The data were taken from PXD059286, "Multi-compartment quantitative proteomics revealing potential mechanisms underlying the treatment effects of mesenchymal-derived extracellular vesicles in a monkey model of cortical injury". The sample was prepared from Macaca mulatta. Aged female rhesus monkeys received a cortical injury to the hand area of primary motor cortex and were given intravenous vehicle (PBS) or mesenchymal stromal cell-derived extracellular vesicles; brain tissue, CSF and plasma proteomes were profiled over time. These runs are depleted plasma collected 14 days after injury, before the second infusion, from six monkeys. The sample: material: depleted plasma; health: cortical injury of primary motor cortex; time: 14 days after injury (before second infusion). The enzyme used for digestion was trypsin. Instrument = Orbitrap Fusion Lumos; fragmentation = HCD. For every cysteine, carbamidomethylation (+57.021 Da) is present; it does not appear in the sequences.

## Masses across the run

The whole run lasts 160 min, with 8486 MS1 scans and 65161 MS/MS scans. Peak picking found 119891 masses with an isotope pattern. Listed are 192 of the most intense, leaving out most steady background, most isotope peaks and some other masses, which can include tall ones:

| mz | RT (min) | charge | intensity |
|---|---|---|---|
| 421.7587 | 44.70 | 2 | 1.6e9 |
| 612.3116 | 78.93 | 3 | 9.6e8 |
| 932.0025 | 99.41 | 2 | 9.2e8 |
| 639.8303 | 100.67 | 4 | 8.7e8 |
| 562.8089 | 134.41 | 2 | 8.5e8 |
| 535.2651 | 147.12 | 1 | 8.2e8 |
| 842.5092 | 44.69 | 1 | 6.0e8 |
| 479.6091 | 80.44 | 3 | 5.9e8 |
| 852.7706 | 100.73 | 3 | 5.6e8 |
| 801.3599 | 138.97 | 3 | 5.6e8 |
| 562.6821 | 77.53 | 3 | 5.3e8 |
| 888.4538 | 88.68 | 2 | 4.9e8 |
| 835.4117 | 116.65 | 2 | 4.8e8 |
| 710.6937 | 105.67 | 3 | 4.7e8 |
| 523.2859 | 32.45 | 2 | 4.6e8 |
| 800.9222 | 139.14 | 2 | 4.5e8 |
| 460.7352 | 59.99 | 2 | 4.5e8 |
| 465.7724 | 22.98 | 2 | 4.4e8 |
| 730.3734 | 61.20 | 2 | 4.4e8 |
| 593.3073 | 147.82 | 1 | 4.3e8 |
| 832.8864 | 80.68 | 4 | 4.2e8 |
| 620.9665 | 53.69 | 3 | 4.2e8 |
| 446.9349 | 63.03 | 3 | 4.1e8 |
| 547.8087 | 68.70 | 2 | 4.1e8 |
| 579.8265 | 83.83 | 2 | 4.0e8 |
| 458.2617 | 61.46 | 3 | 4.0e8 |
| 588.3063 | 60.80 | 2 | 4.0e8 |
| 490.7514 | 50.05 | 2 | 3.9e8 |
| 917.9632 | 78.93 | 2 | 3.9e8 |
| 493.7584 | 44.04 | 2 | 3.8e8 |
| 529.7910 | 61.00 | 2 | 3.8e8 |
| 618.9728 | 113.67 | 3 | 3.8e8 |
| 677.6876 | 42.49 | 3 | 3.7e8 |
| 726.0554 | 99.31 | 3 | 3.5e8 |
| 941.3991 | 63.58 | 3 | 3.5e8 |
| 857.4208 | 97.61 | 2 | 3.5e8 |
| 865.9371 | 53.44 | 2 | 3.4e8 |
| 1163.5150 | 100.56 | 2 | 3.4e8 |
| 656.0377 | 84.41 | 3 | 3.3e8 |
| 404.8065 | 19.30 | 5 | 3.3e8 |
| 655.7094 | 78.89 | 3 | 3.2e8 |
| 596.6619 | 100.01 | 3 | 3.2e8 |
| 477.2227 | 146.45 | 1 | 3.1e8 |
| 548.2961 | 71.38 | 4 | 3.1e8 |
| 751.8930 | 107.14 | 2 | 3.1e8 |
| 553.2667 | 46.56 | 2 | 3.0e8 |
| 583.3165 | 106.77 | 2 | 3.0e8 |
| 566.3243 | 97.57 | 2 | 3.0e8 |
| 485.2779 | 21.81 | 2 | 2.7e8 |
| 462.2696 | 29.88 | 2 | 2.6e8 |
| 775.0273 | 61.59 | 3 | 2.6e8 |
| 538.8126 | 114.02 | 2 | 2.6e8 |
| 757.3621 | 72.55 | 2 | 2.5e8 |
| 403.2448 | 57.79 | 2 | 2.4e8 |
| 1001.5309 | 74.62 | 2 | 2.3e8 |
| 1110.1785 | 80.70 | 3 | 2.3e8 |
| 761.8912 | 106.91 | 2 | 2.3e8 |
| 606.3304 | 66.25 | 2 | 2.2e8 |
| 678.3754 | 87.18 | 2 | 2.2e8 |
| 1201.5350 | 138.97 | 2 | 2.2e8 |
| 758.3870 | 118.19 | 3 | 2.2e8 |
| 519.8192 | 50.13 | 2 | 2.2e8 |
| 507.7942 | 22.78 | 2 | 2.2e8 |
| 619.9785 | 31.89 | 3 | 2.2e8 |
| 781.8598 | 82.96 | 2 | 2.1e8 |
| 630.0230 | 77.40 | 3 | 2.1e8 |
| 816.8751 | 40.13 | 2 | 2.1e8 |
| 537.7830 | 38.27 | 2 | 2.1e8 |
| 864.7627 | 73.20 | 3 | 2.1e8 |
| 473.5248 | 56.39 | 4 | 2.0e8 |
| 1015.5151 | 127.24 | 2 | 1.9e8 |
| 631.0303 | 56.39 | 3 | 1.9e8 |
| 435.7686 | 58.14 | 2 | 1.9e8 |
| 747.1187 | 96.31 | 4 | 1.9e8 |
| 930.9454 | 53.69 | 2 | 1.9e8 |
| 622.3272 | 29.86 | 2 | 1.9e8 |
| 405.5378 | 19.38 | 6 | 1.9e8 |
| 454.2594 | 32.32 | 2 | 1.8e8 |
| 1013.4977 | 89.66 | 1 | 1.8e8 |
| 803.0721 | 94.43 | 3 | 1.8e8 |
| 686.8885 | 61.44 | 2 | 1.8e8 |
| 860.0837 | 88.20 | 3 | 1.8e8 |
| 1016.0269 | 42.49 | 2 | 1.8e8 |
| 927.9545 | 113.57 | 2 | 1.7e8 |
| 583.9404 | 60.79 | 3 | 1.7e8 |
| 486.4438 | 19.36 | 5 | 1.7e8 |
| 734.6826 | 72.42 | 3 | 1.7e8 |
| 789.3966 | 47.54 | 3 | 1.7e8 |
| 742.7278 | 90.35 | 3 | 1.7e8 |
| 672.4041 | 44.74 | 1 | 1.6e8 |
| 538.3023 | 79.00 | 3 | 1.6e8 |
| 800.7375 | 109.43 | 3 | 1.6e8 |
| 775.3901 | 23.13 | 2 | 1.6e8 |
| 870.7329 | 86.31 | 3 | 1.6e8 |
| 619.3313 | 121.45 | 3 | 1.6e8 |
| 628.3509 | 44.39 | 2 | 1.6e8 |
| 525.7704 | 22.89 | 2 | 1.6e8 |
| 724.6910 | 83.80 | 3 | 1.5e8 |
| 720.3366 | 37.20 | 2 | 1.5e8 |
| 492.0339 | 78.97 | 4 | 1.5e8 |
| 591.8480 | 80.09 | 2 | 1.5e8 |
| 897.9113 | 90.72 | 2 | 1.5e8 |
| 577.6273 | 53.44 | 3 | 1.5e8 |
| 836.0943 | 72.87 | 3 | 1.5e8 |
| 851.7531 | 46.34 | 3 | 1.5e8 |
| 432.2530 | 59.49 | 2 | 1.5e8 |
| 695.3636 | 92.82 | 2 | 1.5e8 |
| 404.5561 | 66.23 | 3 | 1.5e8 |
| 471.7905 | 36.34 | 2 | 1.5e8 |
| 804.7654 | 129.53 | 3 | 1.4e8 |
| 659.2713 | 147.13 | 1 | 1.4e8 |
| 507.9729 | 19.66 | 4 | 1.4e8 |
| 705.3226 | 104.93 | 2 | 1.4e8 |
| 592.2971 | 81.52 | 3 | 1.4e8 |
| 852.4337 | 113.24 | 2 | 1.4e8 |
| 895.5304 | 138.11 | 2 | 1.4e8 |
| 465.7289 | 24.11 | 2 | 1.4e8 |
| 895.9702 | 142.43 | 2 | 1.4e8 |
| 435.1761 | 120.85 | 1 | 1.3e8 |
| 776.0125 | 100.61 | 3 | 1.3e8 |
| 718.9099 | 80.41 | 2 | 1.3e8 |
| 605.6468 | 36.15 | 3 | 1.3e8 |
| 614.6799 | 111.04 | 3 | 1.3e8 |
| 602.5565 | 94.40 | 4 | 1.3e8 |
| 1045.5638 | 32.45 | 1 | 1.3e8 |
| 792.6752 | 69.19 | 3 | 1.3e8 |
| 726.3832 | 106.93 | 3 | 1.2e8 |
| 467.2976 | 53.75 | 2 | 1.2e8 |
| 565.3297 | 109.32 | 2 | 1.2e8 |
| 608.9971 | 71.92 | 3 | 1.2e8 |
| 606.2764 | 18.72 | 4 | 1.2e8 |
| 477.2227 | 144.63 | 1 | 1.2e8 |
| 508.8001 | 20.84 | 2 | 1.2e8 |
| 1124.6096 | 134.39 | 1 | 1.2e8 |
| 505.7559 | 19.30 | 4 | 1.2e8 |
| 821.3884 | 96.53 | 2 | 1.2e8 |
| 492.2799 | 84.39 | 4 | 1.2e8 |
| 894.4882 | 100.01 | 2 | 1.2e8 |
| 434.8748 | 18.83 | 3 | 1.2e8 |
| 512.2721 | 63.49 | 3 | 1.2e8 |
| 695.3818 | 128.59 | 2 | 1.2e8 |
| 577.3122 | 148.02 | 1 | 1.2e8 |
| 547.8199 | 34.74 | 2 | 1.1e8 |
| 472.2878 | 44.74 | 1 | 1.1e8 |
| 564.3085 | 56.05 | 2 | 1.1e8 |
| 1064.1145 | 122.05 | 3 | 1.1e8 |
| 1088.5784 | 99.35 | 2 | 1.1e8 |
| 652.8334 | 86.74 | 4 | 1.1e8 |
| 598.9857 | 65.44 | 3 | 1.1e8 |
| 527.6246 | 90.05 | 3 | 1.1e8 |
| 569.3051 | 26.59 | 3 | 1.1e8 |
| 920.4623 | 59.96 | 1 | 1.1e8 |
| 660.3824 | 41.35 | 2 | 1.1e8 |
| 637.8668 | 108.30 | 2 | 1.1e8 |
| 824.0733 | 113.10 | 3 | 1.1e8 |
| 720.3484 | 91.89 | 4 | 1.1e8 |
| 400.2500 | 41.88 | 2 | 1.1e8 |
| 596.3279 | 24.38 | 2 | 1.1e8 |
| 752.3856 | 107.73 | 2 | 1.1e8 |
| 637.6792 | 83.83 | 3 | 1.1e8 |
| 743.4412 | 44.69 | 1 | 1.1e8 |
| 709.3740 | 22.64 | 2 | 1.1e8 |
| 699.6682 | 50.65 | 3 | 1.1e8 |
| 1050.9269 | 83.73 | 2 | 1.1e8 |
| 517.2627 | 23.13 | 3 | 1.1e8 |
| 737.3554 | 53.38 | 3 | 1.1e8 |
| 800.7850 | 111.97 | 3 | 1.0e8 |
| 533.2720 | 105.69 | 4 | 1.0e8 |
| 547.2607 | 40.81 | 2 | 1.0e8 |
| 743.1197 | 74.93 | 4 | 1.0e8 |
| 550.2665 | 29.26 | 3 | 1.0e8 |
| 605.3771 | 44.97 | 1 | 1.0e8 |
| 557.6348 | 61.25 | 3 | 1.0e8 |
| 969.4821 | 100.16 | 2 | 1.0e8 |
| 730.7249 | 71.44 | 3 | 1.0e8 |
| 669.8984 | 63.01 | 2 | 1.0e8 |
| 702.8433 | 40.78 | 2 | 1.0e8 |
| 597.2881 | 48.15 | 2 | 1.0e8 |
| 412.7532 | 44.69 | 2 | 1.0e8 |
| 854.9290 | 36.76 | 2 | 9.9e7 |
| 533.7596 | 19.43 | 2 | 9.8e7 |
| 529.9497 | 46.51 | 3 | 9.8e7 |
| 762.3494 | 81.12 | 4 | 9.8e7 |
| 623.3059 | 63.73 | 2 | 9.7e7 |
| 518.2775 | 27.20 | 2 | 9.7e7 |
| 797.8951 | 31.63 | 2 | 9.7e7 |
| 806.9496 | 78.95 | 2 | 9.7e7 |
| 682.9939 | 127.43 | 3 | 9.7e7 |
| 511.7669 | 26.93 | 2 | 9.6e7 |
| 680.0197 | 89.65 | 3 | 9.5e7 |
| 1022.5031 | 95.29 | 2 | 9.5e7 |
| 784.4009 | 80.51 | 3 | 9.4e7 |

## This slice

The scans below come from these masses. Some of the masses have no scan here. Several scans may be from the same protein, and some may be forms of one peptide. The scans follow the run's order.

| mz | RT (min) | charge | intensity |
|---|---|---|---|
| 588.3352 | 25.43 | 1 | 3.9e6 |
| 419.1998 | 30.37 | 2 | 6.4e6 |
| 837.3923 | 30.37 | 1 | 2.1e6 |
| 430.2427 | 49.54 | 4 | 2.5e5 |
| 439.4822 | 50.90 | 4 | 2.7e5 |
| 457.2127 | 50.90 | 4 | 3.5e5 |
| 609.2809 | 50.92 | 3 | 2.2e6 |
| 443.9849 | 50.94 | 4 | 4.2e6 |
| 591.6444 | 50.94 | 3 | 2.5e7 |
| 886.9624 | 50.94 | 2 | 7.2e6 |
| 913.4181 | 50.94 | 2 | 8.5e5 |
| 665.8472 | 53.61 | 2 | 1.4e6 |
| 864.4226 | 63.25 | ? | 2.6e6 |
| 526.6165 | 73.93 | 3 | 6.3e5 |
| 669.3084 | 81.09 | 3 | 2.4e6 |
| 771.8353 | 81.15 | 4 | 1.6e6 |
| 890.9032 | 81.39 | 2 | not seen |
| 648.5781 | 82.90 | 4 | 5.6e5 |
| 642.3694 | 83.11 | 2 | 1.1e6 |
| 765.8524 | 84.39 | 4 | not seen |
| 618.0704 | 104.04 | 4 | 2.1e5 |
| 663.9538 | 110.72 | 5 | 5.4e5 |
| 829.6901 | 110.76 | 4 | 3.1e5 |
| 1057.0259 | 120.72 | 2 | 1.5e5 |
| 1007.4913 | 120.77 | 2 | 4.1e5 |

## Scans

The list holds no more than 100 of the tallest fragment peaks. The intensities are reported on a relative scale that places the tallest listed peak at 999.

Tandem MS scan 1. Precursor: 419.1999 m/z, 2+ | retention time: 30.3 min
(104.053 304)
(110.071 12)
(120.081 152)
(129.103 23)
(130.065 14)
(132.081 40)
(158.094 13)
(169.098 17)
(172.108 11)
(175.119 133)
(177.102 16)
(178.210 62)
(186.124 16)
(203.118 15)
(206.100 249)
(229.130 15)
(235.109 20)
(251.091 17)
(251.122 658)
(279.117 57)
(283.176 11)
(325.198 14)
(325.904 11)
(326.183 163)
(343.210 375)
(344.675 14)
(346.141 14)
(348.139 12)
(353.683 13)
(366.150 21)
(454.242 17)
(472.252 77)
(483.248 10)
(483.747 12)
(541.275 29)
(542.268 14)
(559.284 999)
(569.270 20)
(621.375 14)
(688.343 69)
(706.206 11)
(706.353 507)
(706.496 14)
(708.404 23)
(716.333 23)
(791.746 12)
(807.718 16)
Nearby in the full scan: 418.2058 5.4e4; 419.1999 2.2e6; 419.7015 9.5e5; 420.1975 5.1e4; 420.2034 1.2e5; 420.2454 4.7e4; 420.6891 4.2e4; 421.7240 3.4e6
Peptide call: MFSEPAR
ID confidence: 0.99
Runners-up: none in contention
From: Plasminogen (PLG, P12545)
Matched peaks:
imm. M	104.053
imm. F	120.081
y1-NH3	158.094
int(PA)	169.098
y1	175.119
y2-NH3	229.130
int(FS)	235.109
a2	251.122
b2	279.117
y3-H2O	325.198
y3-NH3	326.183
y3	343.210
y6-H2O++	344.675
b3-H2O	348.139
y6++	353.683
b3	366.150
y4-H2O	454.242
y4	472.252
y5-H2O	541.275
y5	559.284
y6-H2O	688.343
y6	706.353

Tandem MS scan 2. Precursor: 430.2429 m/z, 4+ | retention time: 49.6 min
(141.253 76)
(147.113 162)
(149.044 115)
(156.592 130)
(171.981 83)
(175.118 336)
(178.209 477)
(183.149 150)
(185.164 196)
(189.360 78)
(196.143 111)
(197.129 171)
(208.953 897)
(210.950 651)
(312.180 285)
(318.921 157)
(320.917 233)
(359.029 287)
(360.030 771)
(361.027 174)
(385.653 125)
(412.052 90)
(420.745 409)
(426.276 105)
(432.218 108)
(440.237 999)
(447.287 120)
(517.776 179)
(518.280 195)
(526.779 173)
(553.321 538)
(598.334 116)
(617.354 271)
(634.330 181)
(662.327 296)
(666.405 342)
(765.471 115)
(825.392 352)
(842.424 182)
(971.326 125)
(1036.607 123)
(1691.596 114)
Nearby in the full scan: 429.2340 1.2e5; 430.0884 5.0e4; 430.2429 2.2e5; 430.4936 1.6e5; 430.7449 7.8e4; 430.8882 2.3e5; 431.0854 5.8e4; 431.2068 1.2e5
Peptide call: SSRPSFYKVILGAHR
ID confidence: 0.99
Runners-up: none in contention
From: Plasminogen (PLG, P12545)
Matched peaks:
y2++	156.592
y1	175.118
y2	312.180
y4	440.237
y8++	447.287
b9-H2O++	517.776
b9-H2O++ isotope	518.280
b9++	526.779
y5	553.321
a6	634.330
b6	662.327
y6	666.405
y7	765.471
b7	825.392

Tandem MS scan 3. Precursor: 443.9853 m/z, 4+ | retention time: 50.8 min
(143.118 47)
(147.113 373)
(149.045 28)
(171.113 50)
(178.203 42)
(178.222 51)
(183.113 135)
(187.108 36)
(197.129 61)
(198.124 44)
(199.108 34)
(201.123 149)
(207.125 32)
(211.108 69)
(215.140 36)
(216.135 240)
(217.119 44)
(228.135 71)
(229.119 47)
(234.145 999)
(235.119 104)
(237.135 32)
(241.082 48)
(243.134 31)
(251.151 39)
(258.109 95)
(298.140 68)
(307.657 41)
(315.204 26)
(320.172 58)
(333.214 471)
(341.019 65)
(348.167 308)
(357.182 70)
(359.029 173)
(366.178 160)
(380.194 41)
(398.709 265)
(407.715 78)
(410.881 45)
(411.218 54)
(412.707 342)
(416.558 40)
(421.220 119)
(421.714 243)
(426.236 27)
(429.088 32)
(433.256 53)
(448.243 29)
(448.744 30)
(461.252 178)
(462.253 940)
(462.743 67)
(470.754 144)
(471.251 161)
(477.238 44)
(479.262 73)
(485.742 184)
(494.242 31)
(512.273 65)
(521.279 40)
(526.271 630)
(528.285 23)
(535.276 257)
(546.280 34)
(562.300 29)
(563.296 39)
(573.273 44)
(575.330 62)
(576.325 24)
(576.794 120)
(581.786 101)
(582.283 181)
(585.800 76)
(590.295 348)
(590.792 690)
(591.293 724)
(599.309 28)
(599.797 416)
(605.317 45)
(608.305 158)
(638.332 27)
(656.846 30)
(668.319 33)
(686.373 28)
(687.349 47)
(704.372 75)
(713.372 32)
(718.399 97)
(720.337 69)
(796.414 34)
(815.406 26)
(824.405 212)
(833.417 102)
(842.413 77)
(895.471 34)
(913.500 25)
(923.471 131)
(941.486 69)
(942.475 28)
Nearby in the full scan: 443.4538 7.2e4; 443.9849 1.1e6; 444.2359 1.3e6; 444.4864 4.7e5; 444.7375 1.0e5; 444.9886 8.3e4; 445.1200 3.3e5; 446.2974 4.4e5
Peptide call: EVHLEPHVQEIEVSK
ID confidence: 0.99
Runners-up: none in contention
From: Plasminogen (PLG, P12545)
Matched peaks:
y1	147.113
int(VS)	187.108
a2	201.123
int(PH-CO)	207.125
b2-H2O	211.108
int(LE-CO)	215.140
y2-H2O	216.135
y2-NH3	217.119
int(VQ)	228.135
b2	229.119
y2	234.145
int(PH)	235.119
int(VH)	237.135
int(LE)	243.134
int(HL)	251.151
int(QE)	258.109
y3-H2O	315.204
y3	333.214
b3-H2O	348.167
b3	366.178
int(HLE)	380.194
y7-H2O++	407.715
b7-H2O++	412.707
b7++	421.714
b4-H2O	461.252
y4	462.253
b8++	471.251
b4	479.262
b9-H2O++	526.271
b9++	535.276
b5-H2O	590.295
b10-H2O++	590.792
int(PHVQE)	591.293
b10++	599.797
b5	608.305
y6-H2O	686.373
b6-H2O	687.349
int(PHVQEI)	704.372
b7-H2O	824.405
b7	842.413
y8-H2O	913.500
b8-H2O	923.471
b8	941.486

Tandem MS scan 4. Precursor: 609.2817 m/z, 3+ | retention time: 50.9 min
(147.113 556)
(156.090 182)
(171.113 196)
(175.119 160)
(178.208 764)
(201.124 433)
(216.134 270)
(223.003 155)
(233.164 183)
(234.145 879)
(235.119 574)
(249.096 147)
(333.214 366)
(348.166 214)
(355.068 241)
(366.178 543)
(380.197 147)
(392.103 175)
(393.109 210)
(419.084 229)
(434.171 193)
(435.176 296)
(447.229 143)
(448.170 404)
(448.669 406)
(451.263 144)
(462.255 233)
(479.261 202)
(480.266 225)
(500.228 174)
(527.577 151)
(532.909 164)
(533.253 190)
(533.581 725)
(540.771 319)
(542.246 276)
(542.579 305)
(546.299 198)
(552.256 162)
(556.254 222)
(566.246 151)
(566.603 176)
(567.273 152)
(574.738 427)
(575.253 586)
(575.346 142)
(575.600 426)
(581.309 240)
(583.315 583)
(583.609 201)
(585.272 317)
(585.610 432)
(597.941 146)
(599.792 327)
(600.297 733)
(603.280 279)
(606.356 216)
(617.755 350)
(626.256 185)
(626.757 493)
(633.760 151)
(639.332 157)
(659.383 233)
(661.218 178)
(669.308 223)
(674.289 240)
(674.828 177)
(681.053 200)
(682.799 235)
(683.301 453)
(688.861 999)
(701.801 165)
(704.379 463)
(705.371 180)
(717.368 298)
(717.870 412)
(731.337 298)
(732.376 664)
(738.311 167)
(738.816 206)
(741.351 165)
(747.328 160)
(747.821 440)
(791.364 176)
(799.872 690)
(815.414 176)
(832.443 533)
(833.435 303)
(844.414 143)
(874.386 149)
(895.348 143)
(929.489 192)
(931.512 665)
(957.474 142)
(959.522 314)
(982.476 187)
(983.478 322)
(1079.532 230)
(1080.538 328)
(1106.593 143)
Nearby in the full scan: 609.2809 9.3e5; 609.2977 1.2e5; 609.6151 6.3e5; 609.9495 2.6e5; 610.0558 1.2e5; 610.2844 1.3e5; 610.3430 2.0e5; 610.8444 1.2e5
Relative to scan 3, this peptide measures about 52.91 Da heavier. Shared peaks include scan 3's b3, b4, y1, y2, y3 and y4. Moved by the same mass, divided by the ion's charge: scan 3's b5 to 661.218, b7++ to 448.170, b10++ to 626.256.
Peptide call: EVHLEPHVQEIEVSK plus an iron(III) ion in place of three protons (+52.911 Da), site not determined
ID confidence: 0.90
Runners-up: none in contention
From: Plasminogen (PLG, P12545)
Matched peaks:
y1	147.113
a2	201.124
y2-H2O	216.134
y2	234.145
y3	333.214
b3-H2O	348.166
b3	366.178
b7++	448.170
b7++ isotope	448.669
y4	462.255
b4	479.261
y5	575.346
y10++	583.315
prec-H2O+++	603.280
b10++	626.256
b5	661.218
y11++	674.289
b11++	682.799
y6	704.379
b12-H2O++	738.311
b12-H2O++ isotope	738.816
b12++	747.328
y7-NH3	815.414
y7	832.443
y8	931.512

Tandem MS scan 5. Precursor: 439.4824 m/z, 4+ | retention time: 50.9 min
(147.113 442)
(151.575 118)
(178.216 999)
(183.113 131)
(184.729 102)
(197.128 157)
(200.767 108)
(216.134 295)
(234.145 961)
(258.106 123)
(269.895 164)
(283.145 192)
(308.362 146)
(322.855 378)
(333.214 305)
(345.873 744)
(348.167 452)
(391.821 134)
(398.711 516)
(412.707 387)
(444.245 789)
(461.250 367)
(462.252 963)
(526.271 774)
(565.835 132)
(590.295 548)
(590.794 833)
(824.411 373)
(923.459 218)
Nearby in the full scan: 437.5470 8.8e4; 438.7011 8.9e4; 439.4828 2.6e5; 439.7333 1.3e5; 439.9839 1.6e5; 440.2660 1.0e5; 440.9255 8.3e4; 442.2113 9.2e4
Compared with scan 3, the neutral mass is about 18.01 Da lighter. Shared peaks include scan 3's y1, y2, y3 and y4. Moved by the same mass, divided by the ion's charge: scan 3's b3 to 348.167, b4 to 461.250, b5 to 590.295, b7 to 824.411, b7++ to 412.707.
Peptide call: [Glu->pyro-Glu]-EVHLEPHVQEIEVSK
ID confidence: 0.70
Runners-up: none in contention
From: Plasminogen (PLG, P12545), if the peptide is right
Matched peaks:
y1	147.113
a2	183.113
y2-H2O	216.134
y2	234.145
int(QE)	258.106
y3	333.214
b3	348.167
b7++	412.707
y4-H2O	444.245
b4	461.250
y4	462.252
b9++	526.271
b5	590.295
b10++	590.794
b7	824.411

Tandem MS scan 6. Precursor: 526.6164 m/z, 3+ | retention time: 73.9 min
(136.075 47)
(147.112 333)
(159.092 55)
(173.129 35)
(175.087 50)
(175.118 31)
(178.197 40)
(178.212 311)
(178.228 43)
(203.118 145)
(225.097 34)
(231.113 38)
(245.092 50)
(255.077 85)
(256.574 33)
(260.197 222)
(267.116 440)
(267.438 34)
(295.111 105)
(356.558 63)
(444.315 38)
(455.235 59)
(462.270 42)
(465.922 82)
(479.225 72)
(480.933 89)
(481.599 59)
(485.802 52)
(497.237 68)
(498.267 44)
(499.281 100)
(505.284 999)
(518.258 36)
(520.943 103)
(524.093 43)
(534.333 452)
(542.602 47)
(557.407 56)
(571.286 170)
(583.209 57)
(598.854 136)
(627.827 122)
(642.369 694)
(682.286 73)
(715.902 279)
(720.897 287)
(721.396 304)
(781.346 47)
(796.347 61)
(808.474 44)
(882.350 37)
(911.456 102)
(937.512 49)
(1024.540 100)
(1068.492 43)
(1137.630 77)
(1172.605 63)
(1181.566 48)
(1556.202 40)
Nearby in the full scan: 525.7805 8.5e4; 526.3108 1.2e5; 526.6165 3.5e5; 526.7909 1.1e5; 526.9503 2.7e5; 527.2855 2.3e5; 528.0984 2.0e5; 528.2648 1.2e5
Peptide call: M[Oxidation]FSEPARADIALLK
ID confidence: 0.99
Runners-up: none in contention
From: Plasminogen (PLG, P12545)
Matched peaks:
y1	147.112
b2-CH4SO	231.113
y2	260.197
a2	267.116
b2	295.111
y4	444.315
y9++	485.802
prec-CH4SO+++	505.284
prec-NH3+++	520.943
y10++	534.333
y5	557.407
y11++	598.854
y12++	642.369
y13++	715.902

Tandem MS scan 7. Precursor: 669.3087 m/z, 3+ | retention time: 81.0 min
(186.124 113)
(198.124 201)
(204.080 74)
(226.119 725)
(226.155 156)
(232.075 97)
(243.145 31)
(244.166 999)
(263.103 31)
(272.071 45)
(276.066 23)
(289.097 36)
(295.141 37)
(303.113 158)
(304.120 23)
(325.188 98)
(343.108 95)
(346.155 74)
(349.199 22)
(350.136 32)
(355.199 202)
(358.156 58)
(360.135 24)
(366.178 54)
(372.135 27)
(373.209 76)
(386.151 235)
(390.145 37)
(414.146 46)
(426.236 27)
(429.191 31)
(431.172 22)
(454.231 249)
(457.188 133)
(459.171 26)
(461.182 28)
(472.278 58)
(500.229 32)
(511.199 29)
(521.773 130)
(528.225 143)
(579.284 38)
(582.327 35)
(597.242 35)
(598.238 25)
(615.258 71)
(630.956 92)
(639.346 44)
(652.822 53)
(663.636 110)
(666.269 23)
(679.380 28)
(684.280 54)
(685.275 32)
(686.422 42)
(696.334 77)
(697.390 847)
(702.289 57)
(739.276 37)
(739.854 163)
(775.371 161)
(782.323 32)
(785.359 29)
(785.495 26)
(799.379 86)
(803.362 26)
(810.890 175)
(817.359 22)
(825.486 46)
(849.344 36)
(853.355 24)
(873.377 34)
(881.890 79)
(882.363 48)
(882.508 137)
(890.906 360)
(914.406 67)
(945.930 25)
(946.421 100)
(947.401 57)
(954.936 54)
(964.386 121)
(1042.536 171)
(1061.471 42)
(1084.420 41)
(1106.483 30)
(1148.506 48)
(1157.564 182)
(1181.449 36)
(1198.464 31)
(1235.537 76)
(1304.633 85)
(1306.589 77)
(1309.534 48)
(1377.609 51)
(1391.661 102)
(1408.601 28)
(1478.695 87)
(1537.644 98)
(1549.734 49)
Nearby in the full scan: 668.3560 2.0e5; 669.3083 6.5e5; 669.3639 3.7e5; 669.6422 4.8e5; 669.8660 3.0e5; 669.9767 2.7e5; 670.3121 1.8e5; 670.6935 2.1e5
Peptide call: PQCAASSFDCGKPQVEPK
ID confidence: 0.99
Runners-up: none in contention
From: Plasminogen (PLG, P12545)
Matched peaks:
int(GK)	186.124
a2	198.124
int(CA-CO)	204.080
b2	226.119
y2-H2O	226.155
int(CA)	232.075
y2	244.166
int(FD)	263.103
int(DC)	276.066
int(QC)	289.097
int(CAA)	303.113
int(PQV)	325.188
int(CGK)	346.155
y6++	349.199
int(SFD)	350.136
y3-H2O	355.199
a3	358.156
int(QCA)	360.135
y3	373.209
b3	386.151
int(CAAS)	390.145
a4	429.191
int(QCAA)	431.172
int(PQVE)	454.231
b4	457.188
int(DCGK)	461.182
y4	472.278
a5	500.229
b5-NH3	511.199
y9++	521.773
b5	528.225
y10++	579.284
y5-H2O	582.327
b6-H2O	597.242
b6	615.258
y11++	652.822
prec-NH3+++	663.636
y6-H2O	679.380
b7-H2O	684.280
y12++	696.334
y6	697.390
b7	702.289
y13++	739.854
y14++	775.371
y15++	810.890
b15++	817.359
y7	825.486
b16-NH3++	873.377
b16++	881.890
y8	882.508
y16++	890.906
y17-H2O++	945.930
y17-NH3++	946.421
y17++	954.936
b9	964.386
y9	1042.536
y10	1157.564
b11	1181.449
y11	1304.633
b12	1309.534
y12	1391.661
y13	1478.695
y14	1549.734

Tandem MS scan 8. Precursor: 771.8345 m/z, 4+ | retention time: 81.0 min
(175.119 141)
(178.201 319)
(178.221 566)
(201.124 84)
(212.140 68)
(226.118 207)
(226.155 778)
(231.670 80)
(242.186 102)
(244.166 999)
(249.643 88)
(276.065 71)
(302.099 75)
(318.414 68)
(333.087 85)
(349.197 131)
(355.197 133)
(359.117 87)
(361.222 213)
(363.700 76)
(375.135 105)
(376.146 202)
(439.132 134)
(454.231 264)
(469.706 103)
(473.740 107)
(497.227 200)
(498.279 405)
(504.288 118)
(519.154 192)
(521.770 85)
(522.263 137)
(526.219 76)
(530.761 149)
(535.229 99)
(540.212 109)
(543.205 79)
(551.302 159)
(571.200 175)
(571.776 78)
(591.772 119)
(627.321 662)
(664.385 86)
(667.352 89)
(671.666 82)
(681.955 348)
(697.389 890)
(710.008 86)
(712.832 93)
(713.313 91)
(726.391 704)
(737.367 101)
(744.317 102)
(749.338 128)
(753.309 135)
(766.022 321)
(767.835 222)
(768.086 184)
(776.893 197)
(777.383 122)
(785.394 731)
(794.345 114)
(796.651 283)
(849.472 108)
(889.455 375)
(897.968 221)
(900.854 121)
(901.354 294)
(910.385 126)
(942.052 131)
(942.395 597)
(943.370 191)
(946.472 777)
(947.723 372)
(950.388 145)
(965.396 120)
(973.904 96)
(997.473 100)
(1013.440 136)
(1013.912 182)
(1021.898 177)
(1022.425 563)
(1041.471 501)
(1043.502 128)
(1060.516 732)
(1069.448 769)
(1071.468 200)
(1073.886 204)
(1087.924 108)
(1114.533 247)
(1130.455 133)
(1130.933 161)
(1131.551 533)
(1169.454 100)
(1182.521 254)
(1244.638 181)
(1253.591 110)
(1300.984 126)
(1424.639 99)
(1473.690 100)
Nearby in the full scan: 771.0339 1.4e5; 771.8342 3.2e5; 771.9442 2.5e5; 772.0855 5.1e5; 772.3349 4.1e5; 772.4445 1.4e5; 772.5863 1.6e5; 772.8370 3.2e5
Peptide call: KLFDYCDVPQCAASSFDCGKPQVEPK and a calcium ion in place of two protons (+37.947 Da), position not fixed by the fragments
ID confidence: 0.40
Runners-up: none in contention
From: Plasminogen (PLG, P12545), if the peptide is right
Matched peaks:
y2-H2O	226.155
b2	242.186
y2	244.166
y6++	349.197
y3-H2O	355.197
int(CDV)	375.135
int(PQVE)	454.231
b4	504.288
y9++	521.770
b5	667.352
y18+++	681.955
y6	697.389
b12++	749.338
y14++	794.345
b20+++	796.651
y16-NH3++	901.354
b7	942.395
b24+++	947.723
y17-NH3++	965.396
y17++	973.904
y18-H2O++	1013.440
y18-NH3++	1013.912
b17++	1021.898
y18++	1022.425
b8	1041.471

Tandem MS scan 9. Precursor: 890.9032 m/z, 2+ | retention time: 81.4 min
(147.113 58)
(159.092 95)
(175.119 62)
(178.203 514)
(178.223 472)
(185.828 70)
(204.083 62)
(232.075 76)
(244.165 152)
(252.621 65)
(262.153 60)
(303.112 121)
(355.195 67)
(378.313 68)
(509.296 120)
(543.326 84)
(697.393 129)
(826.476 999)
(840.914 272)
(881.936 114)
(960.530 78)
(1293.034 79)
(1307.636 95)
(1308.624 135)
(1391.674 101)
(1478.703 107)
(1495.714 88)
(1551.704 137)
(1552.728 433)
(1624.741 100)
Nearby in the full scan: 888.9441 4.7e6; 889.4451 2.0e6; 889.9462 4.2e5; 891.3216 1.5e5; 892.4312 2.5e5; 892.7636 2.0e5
Against scan 7, the neutral mass is about 225.11 Da lighter. The peaks in common include that scan's y2, y6, y12 and y13. Moved by the same mass: that scan's b4 to 232.075 (b2 here), b5 to 303.112 (b3 here).
Peptide call: CAASSFDCGKPQVEPK
ID confidence: 0.90
Runners-up: none in contention
From: Plasminogen (PLG, P12545)
Matched peaks:
y1	147.113
a2	204.083
b2	232.075
y2	244.165
b3	303.112
y3-H2O	355.195
y6	697.393
y12	1391.674
y13	1478.703

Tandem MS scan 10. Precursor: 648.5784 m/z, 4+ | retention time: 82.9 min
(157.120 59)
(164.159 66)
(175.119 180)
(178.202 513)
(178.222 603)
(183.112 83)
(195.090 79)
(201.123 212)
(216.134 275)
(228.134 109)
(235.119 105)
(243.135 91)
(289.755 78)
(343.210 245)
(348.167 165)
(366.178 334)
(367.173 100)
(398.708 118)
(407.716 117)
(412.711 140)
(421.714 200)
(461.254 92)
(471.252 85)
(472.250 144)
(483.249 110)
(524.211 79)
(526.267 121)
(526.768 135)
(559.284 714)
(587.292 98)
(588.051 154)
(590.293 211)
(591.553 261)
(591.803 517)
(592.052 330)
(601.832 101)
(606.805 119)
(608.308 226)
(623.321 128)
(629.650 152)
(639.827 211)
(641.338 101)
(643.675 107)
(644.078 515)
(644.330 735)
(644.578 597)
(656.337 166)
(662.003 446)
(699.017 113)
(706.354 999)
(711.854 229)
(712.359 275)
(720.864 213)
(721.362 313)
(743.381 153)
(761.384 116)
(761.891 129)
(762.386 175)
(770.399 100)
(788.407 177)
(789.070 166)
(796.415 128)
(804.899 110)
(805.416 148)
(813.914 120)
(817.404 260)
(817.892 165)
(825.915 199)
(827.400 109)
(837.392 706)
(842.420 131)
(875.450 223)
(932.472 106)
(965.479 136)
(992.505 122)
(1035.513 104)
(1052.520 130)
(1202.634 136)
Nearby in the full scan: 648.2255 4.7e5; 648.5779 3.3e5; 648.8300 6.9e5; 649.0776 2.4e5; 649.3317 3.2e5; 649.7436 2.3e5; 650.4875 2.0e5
Compared with scan 3, this peptide measures about 818.37 Da heavier. Shared peaks include that scan's b3, b5, b7, b7++ and b8++. Moved by the same mass: scan 3's y1 to 965.479 (y8 here), y2 to 1052.520 (y9 here).
Peptide call: EVHLEPHVQEIEVSKMFSEPAR
ID confidence: 0.99
Runners-up: none in contention
From: Plasminogen (PLG, P12545)
Matched peaks:
y1	175.119
a2	201.123
int(SK)	216.134
int(VQ)	228.134
int(PH)	235.119
int(LE)	243.135
y3	343.210
b3-H2O	348.167
b3	366.178
b7-H2O++	412.711
b7++	421.714
b4-H2O	461.254
b8++	471.252
y4	472.250
y8++	483.249
b9-H2O++	526.267
y9++	526.768
y5	559.284
b5-H2O	590.293
y20++++	591.553
y20++++ isotope	591.803
y20++++ 2nd isotope	592.052
b5	608.308
y16+++	629.650
prec-H2O++++	644.078
prec-NH3++++	644.330
prec-NH3++++ isotope	644.578
b11++	656.337
y17+++	662.003
y6	706.354
b12-H2O++	711.854
b12-NH3++	712.359
b12++	720.864
b12++ isotope	721.362
b13-H2O++	761.384
y13++	761.891
y13++ isotope	762.386
b13++	770.399
y20+++	788.407
b14-H2O++	804.899
b14++	813.914
y14-NH3++	817.404
y14++	825.915
y7	837.392
b7	842.420
y15++	875.450
y8	965.479
y17++	992.505
y9-NH3	1035.513
y9	1052.520

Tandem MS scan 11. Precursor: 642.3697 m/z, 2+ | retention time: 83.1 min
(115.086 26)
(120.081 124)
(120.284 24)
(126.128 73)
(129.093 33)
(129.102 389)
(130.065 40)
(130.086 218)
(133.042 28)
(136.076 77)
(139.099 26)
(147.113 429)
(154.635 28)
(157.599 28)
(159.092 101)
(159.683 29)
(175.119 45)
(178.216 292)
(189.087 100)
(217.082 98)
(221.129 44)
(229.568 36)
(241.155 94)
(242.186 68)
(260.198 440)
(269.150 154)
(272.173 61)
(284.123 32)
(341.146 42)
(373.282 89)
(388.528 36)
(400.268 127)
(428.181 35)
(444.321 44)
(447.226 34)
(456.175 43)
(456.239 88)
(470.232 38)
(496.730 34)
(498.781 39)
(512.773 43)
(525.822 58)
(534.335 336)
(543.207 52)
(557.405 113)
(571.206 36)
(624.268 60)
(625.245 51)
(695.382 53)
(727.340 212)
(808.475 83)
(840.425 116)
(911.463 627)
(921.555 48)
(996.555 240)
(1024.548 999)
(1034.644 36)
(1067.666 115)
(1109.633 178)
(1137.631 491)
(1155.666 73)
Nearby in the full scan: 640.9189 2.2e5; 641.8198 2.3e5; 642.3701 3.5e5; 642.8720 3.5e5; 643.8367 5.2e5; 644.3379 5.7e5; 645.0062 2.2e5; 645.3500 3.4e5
Compared with scan 6, this peptide measures about 294.10 Da lighter. Shared peaks include that scan's y1, y2, y4, y5 and y10++.
Peptide call: SEPARADIALLK
ID confidence: 0.99
Runners-up: none in contention
From: Plasminogen (PLG, P12545)
Matched peaks:
y1-H2O	129.102
y1-NH3	130.086
y1	147.113
a2	189.087
b2	217.082
y2-H2O	242.186
y2	260.198
y3	373.282
y4	444.321
b9-H2O++	447.226
b9++	456.239
b10++	512.773
y10-NH3++	525.822
y10++	534.335
y5	557.405
b7	727.340
b8	840.425
b9	911.463
a10	996.555
b10	1024.548
y10	1067.666
a11	1109.633
b11	1137.631

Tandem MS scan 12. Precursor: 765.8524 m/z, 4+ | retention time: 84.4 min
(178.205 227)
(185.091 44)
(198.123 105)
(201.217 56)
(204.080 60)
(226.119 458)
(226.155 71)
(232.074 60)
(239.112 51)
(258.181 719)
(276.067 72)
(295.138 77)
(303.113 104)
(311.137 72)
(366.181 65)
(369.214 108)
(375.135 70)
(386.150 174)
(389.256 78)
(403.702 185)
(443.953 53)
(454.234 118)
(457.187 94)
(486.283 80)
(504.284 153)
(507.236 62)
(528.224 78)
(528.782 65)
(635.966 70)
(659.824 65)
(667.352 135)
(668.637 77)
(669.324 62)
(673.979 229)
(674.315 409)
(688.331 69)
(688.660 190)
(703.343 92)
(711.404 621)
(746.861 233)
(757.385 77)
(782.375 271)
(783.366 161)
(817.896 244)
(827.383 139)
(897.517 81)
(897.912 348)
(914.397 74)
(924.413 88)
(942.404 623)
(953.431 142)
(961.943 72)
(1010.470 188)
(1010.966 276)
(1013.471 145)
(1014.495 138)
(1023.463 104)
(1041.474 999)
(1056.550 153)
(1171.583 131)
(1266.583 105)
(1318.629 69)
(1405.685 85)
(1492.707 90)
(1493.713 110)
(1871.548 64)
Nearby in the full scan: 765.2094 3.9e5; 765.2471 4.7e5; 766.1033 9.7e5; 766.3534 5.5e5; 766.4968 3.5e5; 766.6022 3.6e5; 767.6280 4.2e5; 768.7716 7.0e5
Peptide call: KLFDYCDVPQCAASSFDCGKPQVEPK[Methyl]
ID confidence: 0.55
Runners-up: KLFDYCDVPQCAASSFDCGKPQVE[Methyl]PK - 0.25
From: Plasminogen (PLG, P12545), if the peptide is right
Matched peaks (first sequence):
int(PQ-CO)	198.123
int(CA-CO)	204.080
int(PQ)	226.119
int(KP)	226.155
int(CA)	232.074
y2	258.181
int(CD)	276.067
int(CAA)	303.113
y3-H2O	369.214
int(CDV)	375.135
int(PQC)	386.150
b3	389.256
int(PQVE)	454.234
int(PQCA)	457.187
b4	504.284
int(PQCAA)	528.224
y9++	528.782
y11++	659.824
b5	667.352
y18+++	673.979
y18+++ isotope	674.315
y12++	703.343
y6	711.404
y13++	746.861
y14++	782.375
y15++	817.896
b6	827.383
y16++	897.912
b7	942.404
y17-NH3++	953.431
y17++	961.943
y18++	1010.470
y18++ isotope	1010.966
a8	1013.471
b8-H2O	1023.463
b8	1041.474
y9	1056.550
y10	1171.583
b10	1266.583
y12	1405.685
y13	1492.707
y13 isotope	1493.713

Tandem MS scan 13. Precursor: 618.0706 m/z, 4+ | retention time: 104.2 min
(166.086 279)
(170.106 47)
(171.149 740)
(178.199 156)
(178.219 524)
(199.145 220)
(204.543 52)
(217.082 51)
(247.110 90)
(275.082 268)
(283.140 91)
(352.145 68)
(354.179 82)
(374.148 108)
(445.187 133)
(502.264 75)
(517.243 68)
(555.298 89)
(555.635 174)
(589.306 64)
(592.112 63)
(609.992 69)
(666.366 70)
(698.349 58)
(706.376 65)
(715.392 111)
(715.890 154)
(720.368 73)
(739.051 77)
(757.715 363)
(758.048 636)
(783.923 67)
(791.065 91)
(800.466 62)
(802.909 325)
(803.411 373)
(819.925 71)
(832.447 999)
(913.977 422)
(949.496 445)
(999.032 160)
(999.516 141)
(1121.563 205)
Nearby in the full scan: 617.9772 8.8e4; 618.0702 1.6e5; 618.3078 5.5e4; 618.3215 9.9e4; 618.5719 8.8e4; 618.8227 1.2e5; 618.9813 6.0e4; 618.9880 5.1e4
Peptide call: VVGGCVAYPHSWPWQISLRTR
ID confidence: 0.90
Runners-up: none in contention
From: Plasminogen (PLG, P12545)
Matched peaks:
a2	171.149
b2	199.145
int(GGC)	275.082
int(VGGC)	374.148
y13+++	555.298
y13+++ isotope	555.635
y11++	715.392
y11++ isotope	715.890
y19+++	757.715
y19+++ isotope	758.048
y12++	783.923
y13++	832.447
y14++	913.977
y15++	949.496
y16++	999.032

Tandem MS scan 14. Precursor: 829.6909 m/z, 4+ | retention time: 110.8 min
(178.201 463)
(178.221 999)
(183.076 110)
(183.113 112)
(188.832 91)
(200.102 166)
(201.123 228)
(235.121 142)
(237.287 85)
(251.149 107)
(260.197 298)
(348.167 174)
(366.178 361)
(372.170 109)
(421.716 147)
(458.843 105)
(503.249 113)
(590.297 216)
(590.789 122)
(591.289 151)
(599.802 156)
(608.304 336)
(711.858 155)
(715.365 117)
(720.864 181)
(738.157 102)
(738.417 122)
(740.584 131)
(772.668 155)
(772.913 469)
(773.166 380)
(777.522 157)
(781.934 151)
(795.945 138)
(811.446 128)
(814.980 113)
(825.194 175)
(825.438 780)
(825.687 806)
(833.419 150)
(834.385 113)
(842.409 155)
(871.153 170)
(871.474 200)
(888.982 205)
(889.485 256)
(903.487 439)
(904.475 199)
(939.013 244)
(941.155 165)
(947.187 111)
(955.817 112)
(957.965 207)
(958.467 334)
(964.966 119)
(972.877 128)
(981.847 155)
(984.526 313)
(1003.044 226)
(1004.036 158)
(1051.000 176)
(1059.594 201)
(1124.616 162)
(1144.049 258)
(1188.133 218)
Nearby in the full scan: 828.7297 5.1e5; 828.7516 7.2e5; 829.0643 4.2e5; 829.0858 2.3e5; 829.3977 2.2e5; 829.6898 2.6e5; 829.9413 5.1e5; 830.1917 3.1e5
Compared with scan 10, this peptide measures about 724.45 Da heavier. The peaks in common include scan 10's b3, b5, b7, b7++ and b12++. Moved by the same mass, divided by the ion's charge: scan 10's y9++ to 888.982 (y16++ here), y14++ to 1188.133 (y21++ here), y17+++ to 903.487 (y24+++ here), y20++++ to 772.668 (y27++++ here).
Peptide call: EVHLEPHVQEIEVSKMFSEPARADIALLK
ID confidence: 0.90
Runners-up: none in contention
From: Plasminogen (PLG, P12545)
Matched peaks:
a2	201.123
y2	260.197
b3-H2O	348.167
b3	366.178
b7++	421.716
b5-H2O	590.297
b10-H2O++	590.789
b10-NH3++	591.289
b10++	599.802
b5	608.304
b12-H2O++	711.858
b12++	720.864
y27++++	772.668
y14-NH3++	772.913
prec-H2O++++	825.194
y22+++	825.438
b7	842.409
y16++	888.982
y16++ isotope	889.485
y24+++	903.487
y18++	1003.044
y19++	1059.594
y21++	1188.133

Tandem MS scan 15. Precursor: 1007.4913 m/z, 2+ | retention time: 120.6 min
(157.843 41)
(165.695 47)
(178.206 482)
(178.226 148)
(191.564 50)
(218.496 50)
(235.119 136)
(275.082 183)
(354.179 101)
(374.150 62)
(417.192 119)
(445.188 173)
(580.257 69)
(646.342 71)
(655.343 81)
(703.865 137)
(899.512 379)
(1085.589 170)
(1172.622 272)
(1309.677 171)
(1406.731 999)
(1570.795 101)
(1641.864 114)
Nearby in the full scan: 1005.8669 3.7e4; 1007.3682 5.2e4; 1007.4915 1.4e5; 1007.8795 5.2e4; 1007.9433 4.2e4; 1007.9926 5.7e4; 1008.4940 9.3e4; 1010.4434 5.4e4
Peptide call: GGCVAYPHSWPWQISLR
ID confidence: 0.99
Runners-up: none in contention
From: Plasminogen (PLG, P12545)
Matched peaks:
int(PH)	235.119
b3	275.082
b4	374.150
a5	417.192
b5	445.188
y10-H2O++	646.342
y10++	655.343
y11++	703.865
y7	899.512
y8	1085.589
y9	1172.622
y10	1309.677
y11	1406.731

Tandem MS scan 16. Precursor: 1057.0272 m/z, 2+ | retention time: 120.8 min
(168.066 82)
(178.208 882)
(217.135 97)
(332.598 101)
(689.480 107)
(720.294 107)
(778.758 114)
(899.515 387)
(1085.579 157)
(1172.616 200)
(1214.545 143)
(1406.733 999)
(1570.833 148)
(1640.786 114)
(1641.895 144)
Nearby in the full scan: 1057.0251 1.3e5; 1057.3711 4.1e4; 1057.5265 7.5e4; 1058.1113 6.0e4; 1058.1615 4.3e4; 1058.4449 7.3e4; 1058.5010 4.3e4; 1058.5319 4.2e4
Against scan 15, this peptide measures about 99.07 Da heavier. Shared peaks include that scan's y7, y8, y9 and y11.
Peptide call: VGGCVAYPHSWPWQISLR
ID confidence: 0.60
Runners-up: none in contention
From: Plasminogen (PLG, P12545), if the peptide is right
Matched peaks:
y7	899.515
y8	1085.579
y9	1172.616
b11	1214.545
y11	1406.733

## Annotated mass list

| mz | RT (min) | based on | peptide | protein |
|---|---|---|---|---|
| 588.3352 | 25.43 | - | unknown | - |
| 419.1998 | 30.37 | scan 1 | MFSEPAR | PLG |
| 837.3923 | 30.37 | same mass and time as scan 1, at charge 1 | MFSEPAR | PLG |
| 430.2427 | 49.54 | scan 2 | SSRPSFYKVILGAHR | PLG |
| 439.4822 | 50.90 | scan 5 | [Glu->pyro-Glu]-EVHLEPHVQEIEVSK (uncertain) | PLG, if the peptide is right |
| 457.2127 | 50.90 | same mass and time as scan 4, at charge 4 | EVHLEPHVQEIEVSK with an iron(III) ion in place of three protons (+52.911 Da); the site is not settled | PLG |
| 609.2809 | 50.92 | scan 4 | EVHLEPHVQEIEVSK with an iron(III) ion in place of three protons (+52.911 Da); the site is not settled | PLG |
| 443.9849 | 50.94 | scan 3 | EVHLEPHVQEIEVSK | PLG |
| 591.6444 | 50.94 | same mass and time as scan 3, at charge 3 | EVHLEPHVQEIEVSK | PLG |
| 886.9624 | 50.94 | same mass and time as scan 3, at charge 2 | EVHLEPHVQEIEVSK | PLG |
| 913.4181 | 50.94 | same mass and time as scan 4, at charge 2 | EVHLEPHVQEIEVSK and an iron(III) ion in place of three protons (+52.911 Da), position not fixed by the fragments | PLG |
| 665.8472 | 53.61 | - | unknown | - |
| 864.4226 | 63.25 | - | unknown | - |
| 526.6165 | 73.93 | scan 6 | M[Oxidation]FSEPARADIALLK | PLG |
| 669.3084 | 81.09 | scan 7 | PQCAASSFDCGKPQVEPK | PLG |
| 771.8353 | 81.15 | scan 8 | KLFDYCDVPQCAASSFDCGKPQVEPK and a calcium ion in place of two protons (+37.947 Da), position not fixed by the fragments (only a guess) | PLG, if the peptide is right |
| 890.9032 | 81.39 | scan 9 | CAASSFDCGKPQVEPK | PLG |
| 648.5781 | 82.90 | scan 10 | EVHLEPHVQEIEVSKMFSEPAR | PLG |
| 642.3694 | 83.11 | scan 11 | SEPARADIALLK | PLG |
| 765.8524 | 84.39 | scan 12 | KLFDYCDVPQCAASSFDCGKPQVEPK[Methyl] (uncertain) | PLG, if the peptide is right |
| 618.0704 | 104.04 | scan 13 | VVGGCVAYPHSWPWQISLRTR | PLG |
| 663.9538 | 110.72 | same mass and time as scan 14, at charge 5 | EVHLEPHVQEIEVSKMFSEPARADIALLK | PLG |
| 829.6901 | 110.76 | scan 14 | EVHLEPHVQEIEVSKMFSEPARADIALLK | PLG |
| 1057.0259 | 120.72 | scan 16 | VGGCVAYPHSWPWQISLR (uncertain) | PLG, if the peptide is right |
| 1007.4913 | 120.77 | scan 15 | GGCVAYPHSWPWQISLR | PLG |

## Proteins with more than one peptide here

- Scans 1, 2, 3, 4, 6, 7, 9, 10, 11, 13, 14 and 15: 11 peptides of Plasminogen (PLG, P12545). These scans cover residues 558-575, 581-601 and 627-670 of its 810 residues. Scans 5, 8, 12 and 16 may belong here too.